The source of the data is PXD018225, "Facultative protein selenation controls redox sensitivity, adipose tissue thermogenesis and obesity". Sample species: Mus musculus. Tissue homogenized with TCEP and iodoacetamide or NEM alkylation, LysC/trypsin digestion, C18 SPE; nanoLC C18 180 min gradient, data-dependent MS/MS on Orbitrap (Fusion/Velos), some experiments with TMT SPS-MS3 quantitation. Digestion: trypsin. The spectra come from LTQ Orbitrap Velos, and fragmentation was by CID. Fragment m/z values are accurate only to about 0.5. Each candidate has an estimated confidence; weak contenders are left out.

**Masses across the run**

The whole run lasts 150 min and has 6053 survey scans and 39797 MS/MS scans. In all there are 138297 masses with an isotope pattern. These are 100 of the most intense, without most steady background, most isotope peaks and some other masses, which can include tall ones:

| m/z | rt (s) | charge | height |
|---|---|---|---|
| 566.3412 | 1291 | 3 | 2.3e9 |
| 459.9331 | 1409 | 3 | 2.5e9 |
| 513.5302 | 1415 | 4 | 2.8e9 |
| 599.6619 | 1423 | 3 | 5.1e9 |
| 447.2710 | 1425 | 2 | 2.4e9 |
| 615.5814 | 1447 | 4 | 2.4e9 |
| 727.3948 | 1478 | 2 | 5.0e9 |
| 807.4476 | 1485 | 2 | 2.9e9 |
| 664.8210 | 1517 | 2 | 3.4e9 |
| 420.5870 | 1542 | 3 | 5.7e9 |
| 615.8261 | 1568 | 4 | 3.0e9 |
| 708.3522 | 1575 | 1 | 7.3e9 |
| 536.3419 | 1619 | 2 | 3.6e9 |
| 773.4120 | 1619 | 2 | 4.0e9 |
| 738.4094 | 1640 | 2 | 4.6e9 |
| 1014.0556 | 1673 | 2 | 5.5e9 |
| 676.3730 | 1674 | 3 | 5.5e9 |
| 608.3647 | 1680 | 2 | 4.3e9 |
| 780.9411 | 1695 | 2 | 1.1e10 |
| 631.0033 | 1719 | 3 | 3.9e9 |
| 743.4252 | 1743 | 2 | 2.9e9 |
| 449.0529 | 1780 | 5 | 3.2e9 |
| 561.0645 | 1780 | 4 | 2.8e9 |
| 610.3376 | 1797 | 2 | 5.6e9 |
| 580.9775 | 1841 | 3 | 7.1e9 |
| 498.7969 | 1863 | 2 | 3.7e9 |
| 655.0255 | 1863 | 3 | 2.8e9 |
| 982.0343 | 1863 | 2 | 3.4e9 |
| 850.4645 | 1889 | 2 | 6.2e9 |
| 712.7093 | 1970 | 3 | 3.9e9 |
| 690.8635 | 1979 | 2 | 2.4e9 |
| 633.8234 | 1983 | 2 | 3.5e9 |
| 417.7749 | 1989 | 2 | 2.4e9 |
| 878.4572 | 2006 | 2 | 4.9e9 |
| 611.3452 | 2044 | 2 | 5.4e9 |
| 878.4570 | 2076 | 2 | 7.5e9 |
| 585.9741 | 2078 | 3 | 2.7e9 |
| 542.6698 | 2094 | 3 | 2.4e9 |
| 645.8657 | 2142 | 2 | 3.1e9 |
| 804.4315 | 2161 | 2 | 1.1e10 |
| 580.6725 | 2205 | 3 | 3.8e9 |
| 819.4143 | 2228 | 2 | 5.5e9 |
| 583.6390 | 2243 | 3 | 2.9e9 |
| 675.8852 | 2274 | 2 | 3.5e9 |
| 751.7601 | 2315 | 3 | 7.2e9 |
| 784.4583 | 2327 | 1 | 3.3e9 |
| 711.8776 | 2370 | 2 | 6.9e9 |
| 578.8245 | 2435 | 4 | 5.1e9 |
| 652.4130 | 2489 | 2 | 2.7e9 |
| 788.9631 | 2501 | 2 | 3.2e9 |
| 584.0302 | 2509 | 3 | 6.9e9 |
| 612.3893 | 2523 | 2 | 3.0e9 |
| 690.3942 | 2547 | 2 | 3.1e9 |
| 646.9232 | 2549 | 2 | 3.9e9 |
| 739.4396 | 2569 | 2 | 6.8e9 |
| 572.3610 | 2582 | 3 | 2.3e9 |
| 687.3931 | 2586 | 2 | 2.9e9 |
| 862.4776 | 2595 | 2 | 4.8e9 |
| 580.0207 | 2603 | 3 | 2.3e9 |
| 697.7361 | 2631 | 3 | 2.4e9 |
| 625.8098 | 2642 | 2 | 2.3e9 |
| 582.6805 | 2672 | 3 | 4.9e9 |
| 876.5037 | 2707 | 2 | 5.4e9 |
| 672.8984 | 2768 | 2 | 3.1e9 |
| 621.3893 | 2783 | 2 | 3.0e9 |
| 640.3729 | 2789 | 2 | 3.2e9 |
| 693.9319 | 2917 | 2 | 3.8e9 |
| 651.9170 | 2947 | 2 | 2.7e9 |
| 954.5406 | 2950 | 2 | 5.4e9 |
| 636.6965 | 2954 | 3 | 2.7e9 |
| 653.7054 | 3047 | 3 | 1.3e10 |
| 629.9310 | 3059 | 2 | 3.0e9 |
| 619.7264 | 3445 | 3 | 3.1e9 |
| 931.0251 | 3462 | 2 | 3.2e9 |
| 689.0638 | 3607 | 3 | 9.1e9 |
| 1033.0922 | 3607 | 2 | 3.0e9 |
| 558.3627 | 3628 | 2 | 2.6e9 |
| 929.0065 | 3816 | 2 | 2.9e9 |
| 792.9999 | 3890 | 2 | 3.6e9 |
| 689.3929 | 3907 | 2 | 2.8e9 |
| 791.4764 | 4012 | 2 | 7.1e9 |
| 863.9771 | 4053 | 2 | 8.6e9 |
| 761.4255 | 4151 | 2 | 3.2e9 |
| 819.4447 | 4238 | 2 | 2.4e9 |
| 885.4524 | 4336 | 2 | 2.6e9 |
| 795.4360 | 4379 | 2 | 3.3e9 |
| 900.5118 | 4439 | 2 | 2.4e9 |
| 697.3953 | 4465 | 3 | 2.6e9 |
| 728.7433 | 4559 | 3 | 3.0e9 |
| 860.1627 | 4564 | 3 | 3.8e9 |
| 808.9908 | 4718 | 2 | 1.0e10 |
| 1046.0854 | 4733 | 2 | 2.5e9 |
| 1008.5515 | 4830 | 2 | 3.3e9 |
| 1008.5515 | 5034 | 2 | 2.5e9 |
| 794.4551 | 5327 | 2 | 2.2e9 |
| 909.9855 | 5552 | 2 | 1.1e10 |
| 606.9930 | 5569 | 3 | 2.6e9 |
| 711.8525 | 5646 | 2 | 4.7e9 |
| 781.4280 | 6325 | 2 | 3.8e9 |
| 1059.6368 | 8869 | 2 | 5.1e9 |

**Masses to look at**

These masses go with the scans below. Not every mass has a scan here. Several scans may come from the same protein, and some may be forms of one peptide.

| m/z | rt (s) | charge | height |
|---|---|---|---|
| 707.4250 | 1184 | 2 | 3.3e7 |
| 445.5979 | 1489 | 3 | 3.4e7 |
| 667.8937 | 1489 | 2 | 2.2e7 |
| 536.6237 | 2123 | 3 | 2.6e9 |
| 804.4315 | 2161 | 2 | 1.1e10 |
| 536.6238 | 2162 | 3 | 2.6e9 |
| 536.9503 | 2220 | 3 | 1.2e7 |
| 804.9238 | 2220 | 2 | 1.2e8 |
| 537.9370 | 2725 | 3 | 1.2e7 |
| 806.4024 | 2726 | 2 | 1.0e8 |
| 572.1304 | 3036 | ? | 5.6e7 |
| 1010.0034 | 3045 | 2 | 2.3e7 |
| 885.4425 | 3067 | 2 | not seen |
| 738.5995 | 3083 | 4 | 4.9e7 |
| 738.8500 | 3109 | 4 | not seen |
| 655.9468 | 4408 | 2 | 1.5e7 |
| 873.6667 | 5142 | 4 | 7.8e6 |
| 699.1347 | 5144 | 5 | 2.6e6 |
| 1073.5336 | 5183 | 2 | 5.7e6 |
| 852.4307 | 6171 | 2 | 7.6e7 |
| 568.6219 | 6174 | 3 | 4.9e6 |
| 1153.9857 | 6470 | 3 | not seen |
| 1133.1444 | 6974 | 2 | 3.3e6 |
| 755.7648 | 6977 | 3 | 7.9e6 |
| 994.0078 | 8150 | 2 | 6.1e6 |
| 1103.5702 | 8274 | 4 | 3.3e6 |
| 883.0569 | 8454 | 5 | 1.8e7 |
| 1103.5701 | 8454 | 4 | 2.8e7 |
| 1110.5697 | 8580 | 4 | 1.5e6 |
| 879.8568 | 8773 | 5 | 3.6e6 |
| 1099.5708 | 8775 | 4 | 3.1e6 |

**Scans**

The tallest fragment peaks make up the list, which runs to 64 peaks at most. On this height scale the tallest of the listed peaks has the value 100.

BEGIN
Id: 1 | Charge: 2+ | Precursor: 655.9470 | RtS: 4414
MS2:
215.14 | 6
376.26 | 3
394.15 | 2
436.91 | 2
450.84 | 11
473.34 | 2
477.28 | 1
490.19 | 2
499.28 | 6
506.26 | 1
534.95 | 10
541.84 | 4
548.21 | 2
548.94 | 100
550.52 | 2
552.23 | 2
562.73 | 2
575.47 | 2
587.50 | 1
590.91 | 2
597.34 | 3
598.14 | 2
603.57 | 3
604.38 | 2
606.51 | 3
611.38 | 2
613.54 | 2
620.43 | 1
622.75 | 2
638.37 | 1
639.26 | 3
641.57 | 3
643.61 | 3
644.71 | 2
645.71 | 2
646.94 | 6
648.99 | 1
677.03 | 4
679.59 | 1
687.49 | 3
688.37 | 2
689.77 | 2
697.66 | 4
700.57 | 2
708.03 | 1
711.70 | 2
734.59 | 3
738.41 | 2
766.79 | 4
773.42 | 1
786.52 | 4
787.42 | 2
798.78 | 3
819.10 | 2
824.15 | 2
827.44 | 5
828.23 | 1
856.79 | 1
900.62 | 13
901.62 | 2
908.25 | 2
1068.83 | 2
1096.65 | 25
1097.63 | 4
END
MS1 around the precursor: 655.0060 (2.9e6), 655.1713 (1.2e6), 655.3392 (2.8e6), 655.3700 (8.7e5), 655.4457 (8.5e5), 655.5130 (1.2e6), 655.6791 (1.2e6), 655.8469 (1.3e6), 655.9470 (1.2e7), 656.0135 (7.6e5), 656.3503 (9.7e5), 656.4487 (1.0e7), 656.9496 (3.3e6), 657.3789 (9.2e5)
Rank 1: [+229.1629]-K[+229.1629]LSLPVPV
Confidence: 85%
Could also be: another sequence or form, probability 15%
Ion assignments: {"215.14": "y2", "450.84": "b4^2", "548.94": "b6^2", "611.38": "y6", "646.94": "prec-H2O^2", "900.62": "b4", "901.62": "b4+i", "1096.65": "b6", "1097.63": "b6+i"}

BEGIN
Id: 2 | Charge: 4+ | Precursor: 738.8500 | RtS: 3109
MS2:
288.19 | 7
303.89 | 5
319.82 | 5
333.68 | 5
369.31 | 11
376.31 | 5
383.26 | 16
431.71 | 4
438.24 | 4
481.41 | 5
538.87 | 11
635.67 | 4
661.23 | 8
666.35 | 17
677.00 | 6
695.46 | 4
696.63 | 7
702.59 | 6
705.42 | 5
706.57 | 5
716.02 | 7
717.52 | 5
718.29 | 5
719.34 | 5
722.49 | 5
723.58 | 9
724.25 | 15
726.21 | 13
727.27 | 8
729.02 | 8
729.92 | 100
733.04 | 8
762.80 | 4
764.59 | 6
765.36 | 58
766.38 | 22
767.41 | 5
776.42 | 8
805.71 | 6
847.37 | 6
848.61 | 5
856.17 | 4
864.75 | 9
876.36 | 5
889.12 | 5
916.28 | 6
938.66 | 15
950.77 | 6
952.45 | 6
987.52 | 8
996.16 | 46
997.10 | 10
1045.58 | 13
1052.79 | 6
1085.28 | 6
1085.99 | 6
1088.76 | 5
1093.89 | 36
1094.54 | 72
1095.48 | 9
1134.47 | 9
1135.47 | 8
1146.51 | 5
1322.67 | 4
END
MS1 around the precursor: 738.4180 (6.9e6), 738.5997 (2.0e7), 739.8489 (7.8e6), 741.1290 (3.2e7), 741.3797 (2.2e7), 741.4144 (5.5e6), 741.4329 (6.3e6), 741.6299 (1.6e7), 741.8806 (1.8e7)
Rank 1: [+229.1629]-HAC[+125.0477]VPVDFEEVHVSSNADEEDIR picked at isotope +1
Confidence: 99%
Ion assignments: {"288.19": "y2", "333.68": "b3^2", "383.26": "b4^2", "431.71": "b5^2", "438.24": "b2", "538.87": "b7^2", "661.23": "y5", "666.35": "b3", "726.21": "b17^3", "729.92": "y19^3", "765.36": "b4", "766.38": "b4+i", "776.42": "y6", "847.37": "y7", "864.75": "y15^2", "938.66": "y16^2", "952.45": "b14^2", "996.16": "y17^2 or b15^2", "1045.58": "y18^2", "1088.76": "b17^2", "1093.89": "y19^2", "1134.47": "y20-H2O^2"}

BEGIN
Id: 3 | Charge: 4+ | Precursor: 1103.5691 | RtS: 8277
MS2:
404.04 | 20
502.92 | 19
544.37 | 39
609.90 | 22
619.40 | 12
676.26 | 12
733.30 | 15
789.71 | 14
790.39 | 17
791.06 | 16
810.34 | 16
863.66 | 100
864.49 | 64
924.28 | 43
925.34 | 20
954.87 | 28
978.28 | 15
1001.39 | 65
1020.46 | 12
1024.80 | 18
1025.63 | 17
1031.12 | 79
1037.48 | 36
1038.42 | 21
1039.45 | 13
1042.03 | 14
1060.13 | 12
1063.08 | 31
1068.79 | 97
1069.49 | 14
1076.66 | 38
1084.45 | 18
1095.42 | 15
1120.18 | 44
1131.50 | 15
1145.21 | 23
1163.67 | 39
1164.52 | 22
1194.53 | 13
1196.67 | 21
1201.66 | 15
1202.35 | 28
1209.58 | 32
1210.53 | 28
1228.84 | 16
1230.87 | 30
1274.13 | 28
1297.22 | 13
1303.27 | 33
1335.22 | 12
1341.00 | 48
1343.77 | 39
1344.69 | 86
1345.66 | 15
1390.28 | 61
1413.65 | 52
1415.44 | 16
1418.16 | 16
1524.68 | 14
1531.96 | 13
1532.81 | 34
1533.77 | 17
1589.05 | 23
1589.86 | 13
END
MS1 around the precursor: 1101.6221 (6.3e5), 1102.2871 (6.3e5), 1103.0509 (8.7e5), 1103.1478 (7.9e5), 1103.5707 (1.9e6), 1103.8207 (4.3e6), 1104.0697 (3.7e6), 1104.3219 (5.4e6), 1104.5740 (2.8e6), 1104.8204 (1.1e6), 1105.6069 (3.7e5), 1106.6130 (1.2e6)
Rank 1: [+229.1629]-AALPSHVVTMLDNFPTNLHPM[+15.9949]SQLSAAITALNSESNFAR
Confidence: 85%
Could also be: [+229.1629]-AALPSHVVTM[+15.9949]LDNFPTNLHPMSQLSAAITALNSESNFAR, probability 5%
Ion assignments under the best match: {"404.04": "b6^2", "502.92": "b8^2", "733.30": "b12^2 or y14^2", "810.34": "y7", "863.66": "b14^2", "924.28": "y8", "925.34": "y8+i", "1020.46": "y9-NH3", "1037.48": "y9", "1038.42": "y9+i", "1131.50": "y21^2", "1163.67": "b31^3 or y32-H2O^3", "1201.66": "b32^3", "1209.58": "y11", "1210.53": "y11+i", "1343.77": "y25^2", "1531.96": "y28^2"}

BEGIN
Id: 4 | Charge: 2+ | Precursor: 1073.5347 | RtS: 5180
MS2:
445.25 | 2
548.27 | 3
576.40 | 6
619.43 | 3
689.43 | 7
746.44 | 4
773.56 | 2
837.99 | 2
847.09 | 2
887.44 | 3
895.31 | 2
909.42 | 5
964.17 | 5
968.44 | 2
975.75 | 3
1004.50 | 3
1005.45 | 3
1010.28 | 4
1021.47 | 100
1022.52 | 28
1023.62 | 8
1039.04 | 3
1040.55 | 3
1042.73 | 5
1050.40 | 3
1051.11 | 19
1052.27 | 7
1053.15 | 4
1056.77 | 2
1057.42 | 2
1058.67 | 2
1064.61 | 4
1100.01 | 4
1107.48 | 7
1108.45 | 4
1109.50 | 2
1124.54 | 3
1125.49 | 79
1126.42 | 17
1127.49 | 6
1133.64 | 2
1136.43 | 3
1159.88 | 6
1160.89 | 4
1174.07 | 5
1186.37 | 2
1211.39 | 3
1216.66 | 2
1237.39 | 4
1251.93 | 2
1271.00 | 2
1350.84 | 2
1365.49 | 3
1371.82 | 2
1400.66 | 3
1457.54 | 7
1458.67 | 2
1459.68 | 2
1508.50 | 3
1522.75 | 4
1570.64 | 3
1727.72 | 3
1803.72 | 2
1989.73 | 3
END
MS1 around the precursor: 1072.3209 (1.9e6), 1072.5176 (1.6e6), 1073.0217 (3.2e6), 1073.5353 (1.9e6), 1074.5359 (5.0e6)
Rank 1: [+229.1629]-TNMLGYTDPQFTELMR
Confidence: 99%
Ion assignments: {"445.25": "b2", "576.40": "b3", "619.43": "y10^2", "689.43": "b4", "746.44": "b5", "909.42": "b6", "1004.50": "y8-NH3", "1010.28": "b7", "1021.47": "y8", "1022.52": "y8+i", "1064.61": "prec-H2O^2", "1107.48": "b8-H2O", "1125.49": "b8", "1126.42": "b8+i", "1136.43": "y9", "1400.66": "y11", "1457.54": "y12", "1458.67": "y12+i", "1727.72": "b13"}

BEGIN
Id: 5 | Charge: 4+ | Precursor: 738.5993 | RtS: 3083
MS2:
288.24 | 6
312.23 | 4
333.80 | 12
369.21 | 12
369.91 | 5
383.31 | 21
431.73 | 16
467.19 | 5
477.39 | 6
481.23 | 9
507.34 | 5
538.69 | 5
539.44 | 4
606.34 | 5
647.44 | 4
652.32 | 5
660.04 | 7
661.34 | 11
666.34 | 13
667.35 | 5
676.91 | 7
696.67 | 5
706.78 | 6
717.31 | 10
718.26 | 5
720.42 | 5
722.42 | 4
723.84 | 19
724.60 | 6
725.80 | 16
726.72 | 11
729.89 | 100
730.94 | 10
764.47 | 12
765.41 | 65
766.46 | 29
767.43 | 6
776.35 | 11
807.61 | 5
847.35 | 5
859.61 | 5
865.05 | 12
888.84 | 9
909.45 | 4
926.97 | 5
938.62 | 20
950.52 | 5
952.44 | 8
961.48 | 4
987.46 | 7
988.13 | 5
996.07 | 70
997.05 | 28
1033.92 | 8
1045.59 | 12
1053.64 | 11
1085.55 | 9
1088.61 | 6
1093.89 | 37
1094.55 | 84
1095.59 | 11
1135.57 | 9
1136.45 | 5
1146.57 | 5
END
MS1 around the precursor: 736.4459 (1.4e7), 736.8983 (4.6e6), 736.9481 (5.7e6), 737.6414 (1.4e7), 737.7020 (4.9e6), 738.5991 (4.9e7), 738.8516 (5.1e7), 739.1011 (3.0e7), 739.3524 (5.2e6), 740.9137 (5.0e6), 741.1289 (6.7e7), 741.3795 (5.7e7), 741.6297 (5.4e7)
Rank 1: [+229.1629]-HAC[+125.0477]VPVDFEEVHVSSNADEEDIR
Confidence: 99%
Ion assignments: {"288.24": "y2", "333.80": "b3^2", "383.31": "b4^2", "431.73": "b5^2", "481.23": "b6^2 or y8^2", "661.34": "y5", "666.34": "b3", "667.35": "b3+i", "676.91": "b9^2", "729.89": "y19^3", "764.47": "b18^3", "765.41": "b4", "766.46": "b4+i", "776.35": "y6", "847.35": "y7", "859.61": "b12^2", "865.05": "y15^2", "888.84": "b21^3", "938.62": "y16^2", "952.44": "b14^2", "996.07": "y17^2 or b15^2", "1045.59": "y18^2", "1088.61": "b17^2", "1093.89": "y19^2", "1135.57": "y10", "1136.45": "y10+i"}

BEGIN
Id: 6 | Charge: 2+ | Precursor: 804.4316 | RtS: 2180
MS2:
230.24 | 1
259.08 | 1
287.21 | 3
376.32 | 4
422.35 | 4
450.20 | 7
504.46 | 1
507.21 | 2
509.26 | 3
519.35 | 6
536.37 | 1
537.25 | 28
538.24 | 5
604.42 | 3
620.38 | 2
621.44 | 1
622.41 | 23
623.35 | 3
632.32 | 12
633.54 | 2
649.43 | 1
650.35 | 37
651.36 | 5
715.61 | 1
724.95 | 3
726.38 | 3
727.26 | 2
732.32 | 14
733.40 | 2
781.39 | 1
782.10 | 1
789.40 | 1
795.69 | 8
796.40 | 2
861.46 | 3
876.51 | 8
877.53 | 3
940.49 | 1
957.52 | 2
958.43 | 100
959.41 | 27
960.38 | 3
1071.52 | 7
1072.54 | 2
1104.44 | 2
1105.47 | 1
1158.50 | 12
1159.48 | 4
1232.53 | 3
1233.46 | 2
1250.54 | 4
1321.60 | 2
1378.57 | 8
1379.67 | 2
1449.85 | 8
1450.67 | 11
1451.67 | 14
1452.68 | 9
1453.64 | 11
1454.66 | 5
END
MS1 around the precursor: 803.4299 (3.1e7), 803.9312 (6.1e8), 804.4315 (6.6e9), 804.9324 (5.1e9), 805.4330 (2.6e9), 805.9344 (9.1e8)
Rank 1: [+229.1629]-GYSIPEC[+125.0477]QK[+229.1629]
Confidence: 99%
Ion assignments: {"287.21": "b1", "376.32": "y1", "450.20": "b2", "509.26": "a3", "519.35": "b3-H2O", "537.25": "b3", "538.24": "b3+i", "622.41": "a4", "632.32": "b4-H2O", "650.35": "b4", "651.36": "b4+i", "732.32": "y3", "733.40": "y3+i", "861.46": "y4", "876.51": "b6", "877.53": "b6+i", "958.43": "y5", "959.41": "y5+i", "1071.52": "y6", "1072.54": "y6+i", "1104.44": "b7", "1105.47": "b7+i", "1158.50": "y7", "1159.48": "y7+i", "1232.53": "b8", "1233.46": "b8+i", "1321.60": "y8"}

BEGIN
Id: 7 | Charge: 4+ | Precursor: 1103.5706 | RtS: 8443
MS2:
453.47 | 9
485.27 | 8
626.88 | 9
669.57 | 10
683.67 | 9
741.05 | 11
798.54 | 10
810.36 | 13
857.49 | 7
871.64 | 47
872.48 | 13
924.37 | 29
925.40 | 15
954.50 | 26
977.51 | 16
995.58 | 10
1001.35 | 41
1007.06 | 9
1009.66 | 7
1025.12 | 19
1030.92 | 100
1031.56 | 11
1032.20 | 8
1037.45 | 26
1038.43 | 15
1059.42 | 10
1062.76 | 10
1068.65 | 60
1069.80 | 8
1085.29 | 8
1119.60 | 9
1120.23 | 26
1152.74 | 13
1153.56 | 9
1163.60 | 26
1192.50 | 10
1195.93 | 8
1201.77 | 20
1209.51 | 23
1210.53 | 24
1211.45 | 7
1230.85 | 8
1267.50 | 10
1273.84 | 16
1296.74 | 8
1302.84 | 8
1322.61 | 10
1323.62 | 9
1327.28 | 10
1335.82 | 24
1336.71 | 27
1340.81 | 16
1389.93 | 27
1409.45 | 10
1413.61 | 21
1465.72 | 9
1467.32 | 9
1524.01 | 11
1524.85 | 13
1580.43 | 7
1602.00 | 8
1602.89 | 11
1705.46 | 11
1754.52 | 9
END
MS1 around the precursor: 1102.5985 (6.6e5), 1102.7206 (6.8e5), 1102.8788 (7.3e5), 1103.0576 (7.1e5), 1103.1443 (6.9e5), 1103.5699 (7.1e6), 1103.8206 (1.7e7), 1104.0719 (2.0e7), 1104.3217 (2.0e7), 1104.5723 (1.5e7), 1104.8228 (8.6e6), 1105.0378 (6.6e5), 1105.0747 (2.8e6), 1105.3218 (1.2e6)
The same precursor as scan 3, but 3 min later. A modification may sit on another residue here, which would move the fragments between the two sites. Shared peaks include that scan's y7, y8, y9 and y11.
Rank 1: [+229.1629]-AALPSHVVTM[+15.9949]LDNFPTNLHPMSQLSAAITALNSESNFAR
Confidence: 90%
Ion assignments: {"453.47": "b7^2", "485.27": "b3", "626.88": "b10^2", "669.57": "b5", "683.67": "b11^2", "741.05": "b12^2", "810.36": "y7", "871.64": "b14^2", "924.37": "y8", "925.40": "y8+i", "1007.06": "b26^3", "1030.92": "b27^3", "1037.45": "y9", "1038.43": "y9+i", "1068.65": "b28^3", "1152.74": "b19^2", "1209.51": "y11", "1322.61": "y12", "1323.62": "y12+i", "1335.82": "y25^2", "1409.45": "y26^2", "1524.01": "y28^2", "1580.43": "y29^2", "1602.00": "b28^2"}

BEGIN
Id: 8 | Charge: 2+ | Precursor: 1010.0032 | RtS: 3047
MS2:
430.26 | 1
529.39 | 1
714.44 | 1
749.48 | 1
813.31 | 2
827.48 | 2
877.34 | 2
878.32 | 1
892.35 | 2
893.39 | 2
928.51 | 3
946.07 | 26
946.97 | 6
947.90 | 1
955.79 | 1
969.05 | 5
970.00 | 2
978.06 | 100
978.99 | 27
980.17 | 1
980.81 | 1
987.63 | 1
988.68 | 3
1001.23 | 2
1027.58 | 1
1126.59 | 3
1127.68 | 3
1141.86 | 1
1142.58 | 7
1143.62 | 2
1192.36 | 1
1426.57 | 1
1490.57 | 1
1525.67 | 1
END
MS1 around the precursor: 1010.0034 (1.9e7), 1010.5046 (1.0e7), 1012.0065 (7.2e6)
Rank 1: [+229.1629]-TVVGQITVDM[+15.9949]M[+15.9949]YGGMR
Confidence: 35%
Could also be: [+229.1629]-TVVGQITVDMM[+15.9949]YGGM[+15.9949]R, probability 30%; [+229.1629]-TVVGQITVDM[+15.9949]MYGGM[+15.9949]R, probability 25%
Ion assignments under the best match: {"430.26": "b2", "714.44": "b5", "827.48": "b6", "877.34": "y7", "878.32": "y7+i", "928.51": "b7", "1027.58": "b8", "1142.58": "b9", "1143.62": "b9+i"}

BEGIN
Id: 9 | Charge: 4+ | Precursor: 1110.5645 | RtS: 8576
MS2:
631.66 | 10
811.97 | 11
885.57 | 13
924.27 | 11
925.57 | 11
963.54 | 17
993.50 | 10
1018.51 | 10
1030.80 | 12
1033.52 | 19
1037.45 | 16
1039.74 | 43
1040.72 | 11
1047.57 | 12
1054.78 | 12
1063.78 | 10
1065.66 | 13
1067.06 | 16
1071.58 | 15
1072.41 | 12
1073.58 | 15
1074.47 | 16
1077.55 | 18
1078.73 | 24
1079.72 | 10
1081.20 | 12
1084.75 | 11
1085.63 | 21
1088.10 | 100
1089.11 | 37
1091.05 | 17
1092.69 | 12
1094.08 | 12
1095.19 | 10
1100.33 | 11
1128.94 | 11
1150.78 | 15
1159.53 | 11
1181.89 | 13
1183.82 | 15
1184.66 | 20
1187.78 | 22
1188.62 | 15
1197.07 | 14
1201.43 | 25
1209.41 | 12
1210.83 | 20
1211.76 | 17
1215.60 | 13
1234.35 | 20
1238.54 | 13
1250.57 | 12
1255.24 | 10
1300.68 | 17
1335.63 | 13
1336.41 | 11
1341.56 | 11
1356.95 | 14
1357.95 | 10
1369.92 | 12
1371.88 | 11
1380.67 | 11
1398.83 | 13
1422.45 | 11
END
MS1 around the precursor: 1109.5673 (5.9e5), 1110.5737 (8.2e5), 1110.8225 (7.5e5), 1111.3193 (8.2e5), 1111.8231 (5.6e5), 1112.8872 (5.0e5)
Rank 1: [+229.1629]-AALPS[+27.9949]HVVTM[+15.9949]LDNFPTNLHPMSQLSAAITALNSESNFAR
Confidence: 20%
Could also be: [+229.1629]-AALPSHVVT[+27.9949]M[+15.9949]LDNFPTNLHPMSQLSAAITALNSESNFAR, probability 10%; another sequence or form, probability 70%
Ion assignments under the best match: {"811.97": "b13^2", "885.57": "b14^2", "924.27": "y8", "1037.45": "y9", "1039.74": "b27^3", "1054.78": "y20^2", "1209.41": "y11", "1335.63": "y25^2"}

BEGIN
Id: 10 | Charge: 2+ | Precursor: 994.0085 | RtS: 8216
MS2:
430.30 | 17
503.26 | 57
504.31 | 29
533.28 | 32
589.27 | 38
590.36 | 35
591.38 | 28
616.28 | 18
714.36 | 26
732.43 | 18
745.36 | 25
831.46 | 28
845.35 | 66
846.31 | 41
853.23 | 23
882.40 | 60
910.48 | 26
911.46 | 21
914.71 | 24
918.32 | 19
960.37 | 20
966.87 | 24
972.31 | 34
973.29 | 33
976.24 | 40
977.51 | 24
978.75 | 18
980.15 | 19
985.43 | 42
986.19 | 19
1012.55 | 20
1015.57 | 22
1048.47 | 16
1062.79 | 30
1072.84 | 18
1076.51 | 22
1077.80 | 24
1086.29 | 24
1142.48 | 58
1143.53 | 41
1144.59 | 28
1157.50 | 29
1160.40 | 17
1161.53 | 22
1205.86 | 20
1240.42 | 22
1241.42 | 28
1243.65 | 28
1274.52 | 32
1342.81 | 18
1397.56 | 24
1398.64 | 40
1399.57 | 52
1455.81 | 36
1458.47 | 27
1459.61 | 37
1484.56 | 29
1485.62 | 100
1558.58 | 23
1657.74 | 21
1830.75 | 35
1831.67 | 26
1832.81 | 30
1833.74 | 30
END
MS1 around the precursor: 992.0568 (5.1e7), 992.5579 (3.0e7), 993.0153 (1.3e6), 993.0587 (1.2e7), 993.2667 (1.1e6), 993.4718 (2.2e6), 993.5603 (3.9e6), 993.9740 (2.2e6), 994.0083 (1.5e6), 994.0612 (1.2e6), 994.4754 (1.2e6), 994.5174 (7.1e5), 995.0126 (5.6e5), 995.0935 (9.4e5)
Rank 1: [+229.1629]-TVVGQITVDMMYGGMR
Confidence: 90%
Ion assignments: {"430.30": "b2", "714.36": "y6 or b5", "845.35": "y7", "846.31": "y7+i", "910.48": "b7-H2O", "960.37": "y8", "985.43": "prec-H2O^2", "1142.48": "b9", "1143.53": "b9+i", "1160.40": "y10", "1458.47": "y13"}

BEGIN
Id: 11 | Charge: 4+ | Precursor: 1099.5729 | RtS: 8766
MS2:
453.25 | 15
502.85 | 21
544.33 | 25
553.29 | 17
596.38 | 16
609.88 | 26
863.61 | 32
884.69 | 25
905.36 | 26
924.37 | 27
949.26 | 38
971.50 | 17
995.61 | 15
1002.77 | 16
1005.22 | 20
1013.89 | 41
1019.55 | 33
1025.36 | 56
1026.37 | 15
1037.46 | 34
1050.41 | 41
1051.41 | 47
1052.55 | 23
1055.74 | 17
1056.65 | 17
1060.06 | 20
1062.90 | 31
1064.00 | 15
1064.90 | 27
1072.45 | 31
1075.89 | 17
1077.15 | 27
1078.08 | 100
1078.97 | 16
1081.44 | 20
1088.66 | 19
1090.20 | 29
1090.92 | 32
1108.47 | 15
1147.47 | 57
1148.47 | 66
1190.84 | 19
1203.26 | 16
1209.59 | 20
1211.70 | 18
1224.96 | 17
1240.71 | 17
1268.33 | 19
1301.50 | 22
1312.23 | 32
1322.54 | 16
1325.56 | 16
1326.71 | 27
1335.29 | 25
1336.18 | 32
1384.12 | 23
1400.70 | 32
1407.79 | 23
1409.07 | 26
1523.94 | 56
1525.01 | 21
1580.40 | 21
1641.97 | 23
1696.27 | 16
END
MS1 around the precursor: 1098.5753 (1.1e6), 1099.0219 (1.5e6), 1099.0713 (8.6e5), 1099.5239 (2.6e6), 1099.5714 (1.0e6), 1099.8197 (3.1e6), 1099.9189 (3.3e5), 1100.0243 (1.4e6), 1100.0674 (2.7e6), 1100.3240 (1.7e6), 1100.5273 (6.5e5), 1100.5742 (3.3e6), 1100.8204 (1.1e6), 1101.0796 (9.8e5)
Against scan 3, the neutral mass is about 15.98 Da lighter. The peaks in common include scan 3's b8^2, b14^2, y8, y9 and y11. Moved by the same mass, divided by the ion's charge: scan 3's y28^2 to 1523.94.
Rank 1: [+229.1629]-AALPSHVVTMLDNFPTNLHPMSQLSAAITALNSESNFAR
Confidence: 99%
Ion assignments: {"453.25": "b7^2", "502.85": "b8^2", "553.29": "b9^2", "863.61": "b14^2", "905.36": "b7", "924.37": "y8", "1025.36": "b27^3", "1037.46": "y9", "1062.90": "b28^3", "1108.47": "y10", "1209.59": "y11", "1268.33": "b34^3", "1322.54": "y12", "1326.71": "y25-H2O^2", "1335.29": "b36^3 or y25^2", "1384.12": "b37^3", "1407.79": "b38^3", "1409.07": "y26^2", "1523.94": "y28^2", "1580.40": "y29^2", "1696.27": "y31^2"}

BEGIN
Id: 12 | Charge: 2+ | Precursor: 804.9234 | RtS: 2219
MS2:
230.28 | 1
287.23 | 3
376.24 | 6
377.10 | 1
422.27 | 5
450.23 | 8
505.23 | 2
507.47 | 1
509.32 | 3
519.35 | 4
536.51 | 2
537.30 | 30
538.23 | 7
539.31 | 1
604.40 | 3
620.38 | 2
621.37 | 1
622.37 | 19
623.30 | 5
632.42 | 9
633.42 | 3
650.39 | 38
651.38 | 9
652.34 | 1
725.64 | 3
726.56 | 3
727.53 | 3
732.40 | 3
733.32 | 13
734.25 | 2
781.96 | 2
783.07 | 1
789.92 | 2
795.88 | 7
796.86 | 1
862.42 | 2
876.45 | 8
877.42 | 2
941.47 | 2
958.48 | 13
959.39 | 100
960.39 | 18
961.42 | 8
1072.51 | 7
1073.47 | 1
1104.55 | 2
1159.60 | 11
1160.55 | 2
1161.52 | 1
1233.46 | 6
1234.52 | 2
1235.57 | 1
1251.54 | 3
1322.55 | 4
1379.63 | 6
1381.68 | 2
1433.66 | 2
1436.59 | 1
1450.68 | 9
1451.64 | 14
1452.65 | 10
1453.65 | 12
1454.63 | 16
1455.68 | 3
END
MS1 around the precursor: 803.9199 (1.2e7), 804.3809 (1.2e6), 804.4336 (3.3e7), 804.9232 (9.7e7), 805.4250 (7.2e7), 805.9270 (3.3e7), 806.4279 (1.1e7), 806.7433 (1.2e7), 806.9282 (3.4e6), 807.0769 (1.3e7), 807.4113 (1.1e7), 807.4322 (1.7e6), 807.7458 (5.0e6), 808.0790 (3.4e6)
Against scan 6, this peptide measures about 0.98 Da heavier. Shared peaks include scan 6's b1, b2, b3, b4, b6 and y1.
Rank 1: [+229.1629]-GYSIPEC[+125.0477]Q[+0.9840]K[+229.1629]
Confidence: 99%
Ion assignments: {"287.23": "b1", "376.24": "y1", "377.10": "y1+i", "422.27": "a2", "450.23": "b2", "505.23": "y2", "509.32": "a3", "519.35": "b3-H2O", "537.30": "b3", "538.23": "b3+i", "622.37": "a4", "632.42": "b4-H2O", "633.42": "b4-H2O+i", "650.39": "b4", "651.38": "b4+i", "733.32": "y3", "734.25": "y3+i", "795.88": "prec-H2O^2", "862.42": "y4", "876.45": "b6", "877.42": "b6+i", "941.47": "y5-H2O", "959.39": "y5", "960.39": "y5+i", "1072.51": "y6", "1073.47": "y6+i", "1159.60": "y7", "1160.55": "y7+i", "1233.46": "b8", "1234.52": "b8+i", "1322.55": "y8"}

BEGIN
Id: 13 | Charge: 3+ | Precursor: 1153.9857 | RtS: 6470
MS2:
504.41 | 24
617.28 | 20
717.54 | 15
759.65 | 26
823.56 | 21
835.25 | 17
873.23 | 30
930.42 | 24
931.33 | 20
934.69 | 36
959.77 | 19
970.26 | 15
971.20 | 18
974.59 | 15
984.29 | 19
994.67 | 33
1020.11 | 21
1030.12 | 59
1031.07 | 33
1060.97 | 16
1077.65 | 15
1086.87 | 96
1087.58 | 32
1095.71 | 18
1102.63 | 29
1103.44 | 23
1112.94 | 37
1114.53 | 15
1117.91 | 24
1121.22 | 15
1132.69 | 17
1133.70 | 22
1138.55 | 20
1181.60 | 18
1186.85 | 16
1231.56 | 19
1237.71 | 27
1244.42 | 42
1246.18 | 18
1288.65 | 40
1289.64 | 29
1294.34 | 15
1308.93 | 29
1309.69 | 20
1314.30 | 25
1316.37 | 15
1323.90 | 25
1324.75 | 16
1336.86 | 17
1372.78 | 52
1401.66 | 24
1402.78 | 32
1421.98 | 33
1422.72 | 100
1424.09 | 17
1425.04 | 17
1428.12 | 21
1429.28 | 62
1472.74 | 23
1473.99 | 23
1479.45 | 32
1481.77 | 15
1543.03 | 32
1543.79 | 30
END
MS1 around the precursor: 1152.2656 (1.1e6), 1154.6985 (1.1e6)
Rank 1: [+229.1629]-YK[+229.1629]PIILTDDQVDQALWEEQVLQK[+229.1629]
Confidence: 99%
Ion assignments: {"504.41": "y2", "617.28": "y3", "759.65": "b9^2", "823.56": "b10^2", "873.23": "b11^2", "930.42": "b12^2", "994.67": "b13^2", "1077.65": "b15-H2O^2", "1086.87": "b15^2 or y16^2", "1102.63": "y7", "1103.44": "y7+i", "1186.85": "b6", "1244.42": "b17^2", "1288.65": "y8", "1289.64": "y8+i", "1308.93": "b18^2", "1372.78": "b19^2", "1401.66": "y9", "1402.78": "b8", "1422.72": "b20^2", "1472.74": "y10", "1543.03": "b22^2"}

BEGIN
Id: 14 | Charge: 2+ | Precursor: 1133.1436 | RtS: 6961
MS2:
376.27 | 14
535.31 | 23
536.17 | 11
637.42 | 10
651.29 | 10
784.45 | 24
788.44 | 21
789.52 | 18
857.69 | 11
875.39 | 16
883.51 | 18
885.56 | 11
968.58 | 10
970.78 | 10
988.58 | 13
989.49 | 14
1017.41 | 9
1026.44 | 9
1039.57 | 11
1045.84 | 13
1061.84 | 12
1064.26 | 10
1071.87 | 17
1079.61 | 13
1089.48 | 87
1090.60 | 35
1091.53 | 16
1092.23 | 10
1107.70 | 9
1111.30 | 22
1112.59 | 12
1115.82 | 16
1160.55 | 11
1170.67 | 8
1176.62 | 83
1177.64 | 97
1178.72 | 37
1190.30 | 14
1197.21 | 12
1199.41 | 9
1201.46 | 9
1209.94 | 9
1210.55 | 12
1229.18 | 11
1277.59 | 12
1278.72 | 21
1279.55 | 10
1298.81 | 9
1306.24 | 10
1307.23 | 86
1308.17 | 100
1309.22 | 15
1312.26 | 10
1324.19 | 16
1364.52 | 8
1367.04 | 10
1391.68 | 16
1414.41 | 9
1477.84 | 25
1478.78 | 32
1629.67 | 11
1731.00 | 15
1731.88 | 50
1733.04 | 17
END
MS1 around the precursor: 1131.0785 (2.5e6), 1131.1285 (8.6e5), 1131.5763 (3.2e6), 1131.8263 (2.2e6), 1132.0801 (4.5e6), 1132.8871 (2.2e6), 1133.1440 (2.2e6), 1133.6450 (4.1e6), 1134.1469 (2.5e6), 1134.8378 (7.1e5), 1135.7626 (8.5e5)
Rank 1: [+229.1629]-SSMPGVSLTPPVFVFNK[+229.1629]
Confidence: 99%
Ion assignments: {"376.27": "y1 or a2", "535.31": "b3", "536.17": "b3+i", "637.42": "y3", "788.44": "b6", "875.39": "b7", "883.51": "y5", "988.58": "b8", "1079.61": "y7", "1089.48": "b9", "1090.60": "b9+i", "1176.62": "y8", "1277.59": "y9", "1477.84": "y11", "1731.00": "y14"}

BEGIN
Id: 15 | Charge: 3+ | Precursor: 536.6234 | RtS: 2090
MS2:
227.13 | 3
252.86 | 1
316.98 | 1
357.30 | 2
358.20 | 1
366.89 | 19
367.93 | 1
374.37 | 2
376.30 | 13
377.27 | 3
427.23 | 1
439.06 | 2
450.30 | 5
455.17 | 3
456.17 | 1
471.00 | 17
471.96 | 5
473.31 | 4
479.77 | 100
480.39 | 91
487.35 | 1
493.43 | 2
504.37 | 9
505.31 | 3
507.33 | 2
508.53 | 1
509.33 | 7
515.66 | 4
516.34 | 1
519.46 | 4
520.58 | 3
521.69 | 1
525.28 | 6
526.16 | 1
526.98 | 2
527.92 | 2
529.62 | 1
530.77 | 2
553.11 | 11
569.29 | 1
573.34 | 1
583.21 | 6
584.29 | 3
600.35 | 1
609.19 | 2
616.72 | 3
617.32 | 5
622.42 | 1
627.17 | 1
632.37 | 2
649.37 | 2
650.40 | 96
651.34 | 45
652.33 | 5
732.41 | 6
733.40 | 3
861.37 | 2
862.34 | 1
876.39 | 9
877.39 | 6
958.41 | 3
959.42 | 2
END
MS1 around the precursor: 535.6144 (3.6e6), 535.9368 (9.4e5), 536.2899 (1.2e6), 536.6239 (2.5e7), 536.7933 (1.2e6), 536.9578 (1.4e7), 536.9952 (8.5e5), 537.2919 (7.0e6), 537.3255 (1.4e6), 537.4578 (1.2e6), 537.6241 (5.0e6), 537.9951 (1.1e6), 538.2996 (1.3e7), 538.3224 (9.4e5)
The same neutral mass as scan 6, at another charge, but 2 min earlier. Shared peaks include that scan's b2, b4, b6, y1, y3, y4 and y5.
Rank 1: [+229.1629]-GYSIPEC[+125.0477]QK[+229.1629]
Confidence: 99%
Ion assignments: {"366.89": "y3^2", "374.37": "b5^2", "376.30": "y1", "377.27": "y1+i", "450.30": "b2", "471.00": "y5-H2O^2", "479.77": "y5^2", "504.37": "y2", "505.31": "y2+i", "509.33": "a3", "553.11": "b7^2", "616.72": "b8^2", "650.40": "b4", "651.34": "b4+i", "732.41": "y3", "733.40": "y3+i", "861.37": "y4", "862.34": "y4+i", "876.39": "b6", "958.41": "y5", "959.42": "y5+i"}

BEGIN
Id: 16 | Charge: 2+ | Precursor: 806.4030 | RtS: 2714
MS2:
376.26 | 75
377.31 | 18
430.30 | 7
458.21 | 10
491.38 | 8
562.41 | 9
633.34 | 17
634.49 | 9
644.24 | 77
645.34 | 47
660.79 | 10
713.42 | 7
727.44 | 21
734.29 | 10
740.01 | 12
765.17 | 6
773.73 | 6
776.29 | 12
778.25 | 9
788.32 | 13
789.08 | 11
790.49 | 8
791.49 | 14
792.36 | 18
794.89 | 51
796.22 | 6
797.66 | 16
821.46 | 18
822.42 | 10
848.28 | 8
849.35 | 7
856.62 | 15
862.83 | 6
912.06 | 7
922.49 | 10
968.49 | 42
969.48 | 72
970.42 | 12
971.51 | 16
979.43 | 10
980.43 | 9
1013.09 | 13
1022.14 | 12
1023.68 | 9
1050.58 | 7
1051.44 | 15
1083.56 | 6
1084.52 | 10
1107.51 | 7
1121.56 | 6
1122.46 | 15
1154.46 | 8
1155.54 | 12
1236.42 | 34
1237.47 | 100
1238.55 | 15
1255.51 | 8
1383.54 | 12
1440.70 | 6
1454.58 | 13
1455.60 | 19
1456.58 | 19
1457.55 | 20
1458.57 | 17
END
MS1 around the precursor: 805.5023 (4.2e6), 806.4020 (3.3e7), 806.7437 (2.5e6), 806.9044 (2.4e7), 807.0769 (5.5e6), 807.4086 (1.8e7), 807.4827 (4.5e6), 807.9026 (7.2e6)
Rank 1: [+229.1629]-C[+125.0477]ADFGMAADK[+229.1629]
Confidence: 99%
Ion assignments: {"376.26": "y1", "377.31": "y1+i", "430.30": "a1", "458.21": "b1", "491.38": "y2", "562.41": "y3", "633.34": "y4", "634.49": "y4+i", "644.24": "b3", "791.49": "b4", "797.66": "prec-H2O^2", "821.46": "y6", "822.42": "y6+i", "848.28": "b5", "968.49": "y7", "979.43": "b6", "1050.58": "b7", "1083.56": "y8", "1121.56": "b8", "1154.46": "y9", "1236.42": "b9"}

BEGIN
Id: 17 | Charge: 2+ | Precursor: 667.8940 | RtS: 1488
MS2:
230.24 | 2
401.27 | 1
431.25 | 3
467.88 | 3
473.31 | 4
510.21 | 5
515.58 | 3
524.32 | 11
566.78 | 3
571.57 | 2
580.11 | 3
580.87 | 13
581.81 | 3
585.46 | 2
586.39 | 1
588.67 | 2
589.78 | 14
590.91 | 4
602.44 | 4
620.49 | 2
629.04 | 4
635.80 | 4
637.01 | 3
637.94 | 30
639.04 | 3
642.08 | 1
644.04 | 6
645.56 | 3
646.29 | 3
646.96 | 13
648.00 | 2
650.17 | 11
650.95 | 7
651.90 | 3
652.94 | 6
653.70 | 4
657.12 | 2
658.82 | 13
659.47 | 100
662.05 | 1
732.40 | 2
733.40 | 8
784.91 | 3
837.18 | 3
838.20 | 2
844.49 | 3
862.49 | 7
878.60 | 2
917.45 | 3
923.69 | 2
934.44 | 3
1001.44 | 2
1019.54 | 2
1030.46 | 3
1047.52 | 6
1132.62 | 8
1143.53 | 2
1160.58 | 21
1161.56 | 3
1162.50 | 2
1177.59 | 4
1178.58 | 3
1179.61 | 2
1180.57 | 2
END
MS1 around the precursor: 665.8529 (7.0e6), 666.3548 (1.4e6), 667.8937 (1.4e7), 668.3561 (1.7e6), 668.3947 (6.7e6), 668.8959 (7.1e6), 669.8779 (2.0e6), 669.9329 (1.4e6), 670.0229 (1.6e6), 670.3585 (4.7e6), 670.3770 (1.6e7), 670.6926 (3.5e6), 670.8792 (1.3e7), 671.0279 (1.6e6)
Rank 1: [+229.1629]-SREFANLIR
Confidence: 99%
Ion assignments: {"401.27": "y3", "473.31": "b2", "524.32": "b7^2", "580.87": "b8^2", "602.44": "b3", "658.82": "prec-H2O^2", "733.40": "y6", "844.49": "y7-H2O", "862.49": "y7", "917.45": "b6-NH3", "934.44": "b6", "1030.46": "b7-NH3", "1047.52": "b7", "1132.62": "a8", "1143.53": "b8-NH3", "1160.58": "b8", "1161.56": "b8+i"}

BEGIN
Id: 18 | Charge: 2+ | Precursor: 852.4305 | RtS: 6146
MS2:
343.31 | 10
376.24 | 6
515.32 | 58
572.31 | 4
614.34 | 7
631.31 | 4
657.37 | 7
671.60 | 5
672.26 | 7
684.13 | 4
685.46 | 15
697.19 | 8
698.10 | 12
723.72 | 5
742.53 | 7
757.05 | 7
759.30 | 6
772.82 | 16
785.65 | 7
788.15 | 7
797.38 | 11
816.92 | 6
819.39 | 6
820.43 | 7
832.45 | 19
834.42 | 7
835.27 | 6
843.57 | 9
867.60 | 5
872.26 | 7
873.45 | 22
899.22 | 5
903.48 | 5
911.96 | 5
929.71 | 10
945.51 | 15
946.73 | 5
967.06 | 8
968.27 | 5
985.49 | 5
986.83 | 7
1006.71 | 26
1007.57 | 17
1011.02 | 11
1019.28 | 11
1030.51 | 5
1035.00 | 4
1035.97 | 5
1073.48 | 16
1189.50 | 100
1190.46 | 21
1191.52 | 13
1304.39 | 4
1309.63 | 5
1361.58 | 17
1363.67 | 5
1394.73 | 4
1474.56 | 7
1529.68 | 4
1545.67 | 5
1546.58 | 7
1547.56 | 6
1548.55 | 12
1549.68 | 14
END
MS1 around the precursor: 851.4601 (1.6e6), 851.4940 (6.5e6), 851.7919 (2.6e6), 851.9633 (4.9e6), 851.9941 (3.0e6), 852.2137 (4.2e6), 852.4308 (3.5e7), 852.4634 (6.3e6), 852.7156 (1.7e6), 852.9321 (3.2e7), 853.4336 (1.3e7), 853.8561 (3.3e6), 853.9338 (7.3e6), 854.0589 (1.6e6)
Rank 1: [+229.1629]-LGDGLFLQC[+125.0477]C[+125.0477]R
Confidence: 99%
Ion assignments: {"343.31": "b1", "515.32": "b3", "572.31": "b4", "631.31": "y3", "657.37": "a5", "685.46": "b5", "759.30": "y4", "832.45": "b6", "843.57": "prec-H2O^2", "872.26": "y5", "945.51": "b7", "1019.28": "y6", "1073.48": "b8", "1189.50": "y8", "1190.46": "y8+i", "1361.58": "y10", "1529.68": "b10"}

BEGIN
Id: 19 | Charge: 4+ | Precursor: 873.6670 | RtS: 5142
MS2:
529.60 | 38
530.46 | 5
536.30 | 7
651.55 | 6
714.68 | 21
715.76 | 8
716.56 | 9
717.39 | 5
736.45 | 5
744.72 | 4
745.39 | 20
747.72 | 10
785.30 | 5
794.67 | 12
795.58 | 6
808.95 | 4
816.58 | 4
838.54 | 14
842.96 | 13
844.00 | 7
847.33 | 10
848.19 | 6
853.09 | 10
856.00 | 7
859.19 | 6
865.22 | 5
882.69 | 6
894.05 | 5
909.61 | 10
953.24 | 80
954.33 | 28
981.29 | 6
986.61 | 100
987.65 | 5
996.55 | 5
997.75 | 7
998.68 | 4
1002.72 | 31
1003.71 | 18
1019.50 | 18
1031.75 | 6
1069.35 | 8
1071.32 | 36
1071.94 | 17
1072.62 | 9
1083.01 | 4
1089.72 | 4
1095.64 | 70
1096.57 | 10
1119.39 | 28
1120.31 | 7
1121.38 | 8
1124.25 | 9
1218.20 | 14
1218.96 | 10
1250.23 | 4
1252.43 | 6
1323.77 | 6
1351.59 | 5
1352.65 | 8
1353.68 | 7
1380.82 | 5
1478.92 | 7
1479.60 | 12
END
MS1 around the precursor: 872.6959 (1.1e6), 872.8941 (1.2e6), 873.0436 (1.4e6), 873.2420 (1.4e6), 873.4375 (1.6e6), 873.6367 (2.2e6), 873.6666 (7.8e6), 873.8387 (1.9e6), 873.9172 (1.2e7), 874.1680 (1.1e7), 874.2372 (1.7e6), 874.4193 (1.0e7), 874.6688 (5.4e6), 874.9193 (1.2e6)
Rank 1: HAC[+125.0477]VPVDFEEVHVSSNADEEDIRNAIMAIR
Confidence: 90%
Ion assignments: {"529.60": "y9^2", "536.30": "b4", "651.55": "y11^2", "714.68": "y19^3", "747.72": "y20^3", "794.67": "b13^2", "808.95": "y14^2", "847.33": "b7", "848.19": "b7+i", "909.61": "y16^2", "953.24": "y17^2", "986.61": "y26^3", "1002.72": "y18^2", "1019.50": "y27^3", "1031.75": "b18^2", "1071.32": "y19^2", "1218.20": "b21^2", "1252.43": "b10", "1351.59": "b11", "1352.65": "b23^2", "1380.82": "y24^2", "1478.92": "y26^2"}

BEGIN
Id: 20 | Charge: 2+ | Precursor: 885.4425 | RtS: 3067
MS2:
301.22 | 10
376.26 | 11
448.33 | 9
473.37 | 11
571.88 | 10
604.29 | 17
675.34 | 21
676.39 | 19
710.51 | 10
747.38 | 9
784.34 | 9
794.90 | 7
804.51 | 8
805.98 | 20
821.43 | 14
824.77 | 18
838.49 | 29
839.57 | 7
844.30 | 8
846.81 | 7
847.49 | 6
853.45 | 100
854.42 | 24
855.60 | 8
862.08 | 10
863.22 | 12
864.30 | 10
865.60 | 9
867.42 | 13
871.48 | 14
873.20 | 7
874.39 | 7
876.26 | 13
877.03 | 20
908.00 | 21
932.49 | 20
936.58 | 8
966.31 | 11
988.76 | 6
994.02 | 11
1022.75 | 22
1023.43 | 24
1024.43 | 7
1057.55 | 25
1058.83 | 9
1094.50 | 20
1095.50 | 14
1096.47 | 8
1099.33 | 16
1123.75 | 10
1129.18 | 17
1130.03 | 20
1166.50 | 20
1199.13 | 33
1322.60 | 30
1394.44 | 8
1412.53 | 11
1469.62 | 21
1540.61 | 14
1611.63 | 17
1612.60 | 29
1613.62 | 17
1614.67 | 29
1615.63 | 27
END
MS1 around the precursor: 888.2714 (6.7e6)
Rank 1: [+229.1629]-AFC[+125.0477]AGQYAC[+125.0477]K[+229.1629]
Confidence: 99%
Ion assignments: {"301.22": "b1", "376.26": "y1", "448.33": "b2", "604.29": "y2", "675.34": "y3", "747.38": "b4", "804.51": "b5", "821.43": "y4-NH3", "838.49": "y4", "839.57": "y4+i", "876.26": "prec-H2O^2", "932.49": "b6", "966.31": "y5", "1023.43": "y6", "1024.43": "y6+i", "1094.50": "y7", "1095.50": "b7", "1096.47": "b7+i", "1166.50": "b8", "1322.60": "y8", "1394.44": "b9", "1469.62": "y9"}

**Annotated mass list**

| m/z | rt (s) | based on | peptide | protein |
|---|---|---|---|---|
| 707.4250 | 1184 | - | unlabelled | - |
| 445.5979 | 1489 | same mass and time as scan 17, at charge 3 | [+229.1629]-SREFANLIR | Tmcc3 |
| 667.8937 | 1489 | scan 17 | [+229.1629]-SREFANLIR | Tmcc3 |
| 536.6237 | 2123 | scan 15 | [+229.1629]-GYSIPEC[+125.0477]QK[+229.1629] | Cs |
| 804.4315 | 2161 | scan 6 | [+229.1629]-GYSIPEC[+125.0477]QK[+229.1629] | Cs |
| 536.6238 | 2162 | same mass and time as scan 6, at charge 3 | [+229.1629]-GYSIPEC[+125.0477]QK[+229.1629] | Cs |
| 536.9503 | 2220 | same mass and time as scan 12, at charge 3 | [+229.1629]-GYSIPEC[+125.0477]Q[+0.9840]K[+229.1629] | Cs |
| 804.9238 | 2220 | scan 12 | [+229.1629]-GYSIPEC[+125.0477]Q[+0.9840]K[+229.1629] | Cs |
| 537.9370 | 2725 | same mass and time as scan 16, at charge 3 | [+229.1629]-C[+125.0477]ADFGMAADK[+229.1629] | Pccb |
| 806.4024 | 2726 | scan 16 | [+229.1629]-C[+125.0477]ADFGMAADK[+229.1629] | Pccb |
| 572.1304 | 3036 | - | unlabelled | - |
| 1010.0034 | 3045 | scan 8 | [+229.1629]-TVVGQITVDM[+15.9949]M[+15.9949]YGGMR (site uncertain) | Cs |
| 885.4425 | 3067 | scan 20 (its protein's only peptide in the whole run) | [+229.1629]-AFC[+125.0477]AGQYAC[+125.0477]K[+229.1629] | Itfg2 (rests on one peptide) |
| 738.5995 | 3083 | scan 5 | [+229.1629]-HAC[+125.0477]VPVDFEEVHVSSNADEEDIR | Idh3g |
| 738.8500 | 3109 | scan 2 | [+229.1629]-HAC[+125.0477]VPVDFEEVHVSSNADEEDIR picked at isotope +1 | Idh3g |
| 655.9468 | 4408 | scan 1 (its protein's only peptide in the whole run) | [+229.1629]-K[+229.1629]LSLPVPV | Kdelr3 (rests on one peptide) |
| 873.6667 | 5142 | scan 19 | HAC[+125.0477]VPVDFEEVHVSSNADEEDIRNAIMAIR | Idh3g |
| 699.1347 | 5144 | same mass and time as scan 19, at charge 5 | HAC[+125.0477]VPVDFEEVHVSSNADEEDIRNAIMAIR | Idh3g |
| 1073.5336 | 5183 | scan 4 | [+229.1629]-TNMLGYTDPQFTELMR | Cs |
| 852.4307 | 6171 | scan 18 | [+229.1629]-LGDGLFLQC[+125.0477]C[+125.0477]R | Idh3g |
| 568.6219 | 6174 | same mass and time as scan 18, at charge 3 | [+229.1629]-LGDGLFLQC[+125.0477]C[+125.0477]R | Idh3g |
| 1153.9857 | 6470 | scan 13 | [+229.1629]-YK[+229.1629]PIILTDDQVDQALWEEQVLQK[+229.1629] | Timm29 |
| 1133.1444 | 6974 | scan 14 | [+229.1629]-SSMPGVSLTPPVFVFNK[+229.1629] | Tmcc3 |
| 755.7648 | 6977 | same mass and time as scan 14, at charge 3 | [+229.1629]-SSMPGVSLTPPVFVFNK[+229.1629] | Tmcc3 |
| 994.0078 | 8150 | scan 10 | [+229.1629]-TVVGQITVDMMYGGMR | Cs |
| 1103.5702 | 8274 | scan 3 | [+229.1629]-AALPSHVVTMLDNFPTNLHPM[+15.9949]SQLSAAITALNSESNFAR (site uncertain) | Cs |
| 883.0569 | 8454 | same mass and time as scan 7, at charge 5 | [+229.1629]-AALPSHVVTM[+15.9949]LDNFPTNLHPMSQLSAAITALNSESNFAR | Cs |
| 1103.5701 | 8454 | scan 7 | [+229.1629]-AALPSHVVTM[+15.9949]LDNFPTNLHPMSQLSAAITALNSESNFAR | Cs |
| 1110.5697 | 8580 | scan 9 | [+229.1629]-AALPS[+27.9949]HVVTM[+15.9949]LDNFPTNLHPMSQLSAAITALNSESNFAR (only a guess) | Cs, if the peptide is right |
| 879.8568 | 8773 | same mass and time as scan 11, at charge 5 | [+229.1629]-AALPSHVVTMLDNFPTNLHPMSQLSAAITALNSESNFAR | Cs |
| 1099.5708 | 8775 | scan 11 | [+229.1629]-AALPSHVVTMLDNFPTNLHPMSQLSAAITALNSESNFAR | Cs |

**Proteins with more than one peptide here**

- Scans 2, 5, 18 and 19: 3 peptides of Isocitrate dehydrogenase [NAD] subunit gamma 1, mitochondrial (Idh3g, P70404). These scans cover residues 79-108 and 227-237 of its 393 residues.
- Scans 3, 4, 6, 7, 8, 10, 11, 12 and 15: 4 peptides of Citrate synthase, mitochondrial (Cs, Q9CZU6). These scans cover residues 58-73, 95-103, 145-183 and 241-256 of its 464 residues. Scan 9 may belong here too.
- Scans 14 and 17: 2 peptides of Transmembrane and coiled-coil domain protein 3 (Tmcc3, Q8R310). These scans cover residues 186-211 of its 477 residues.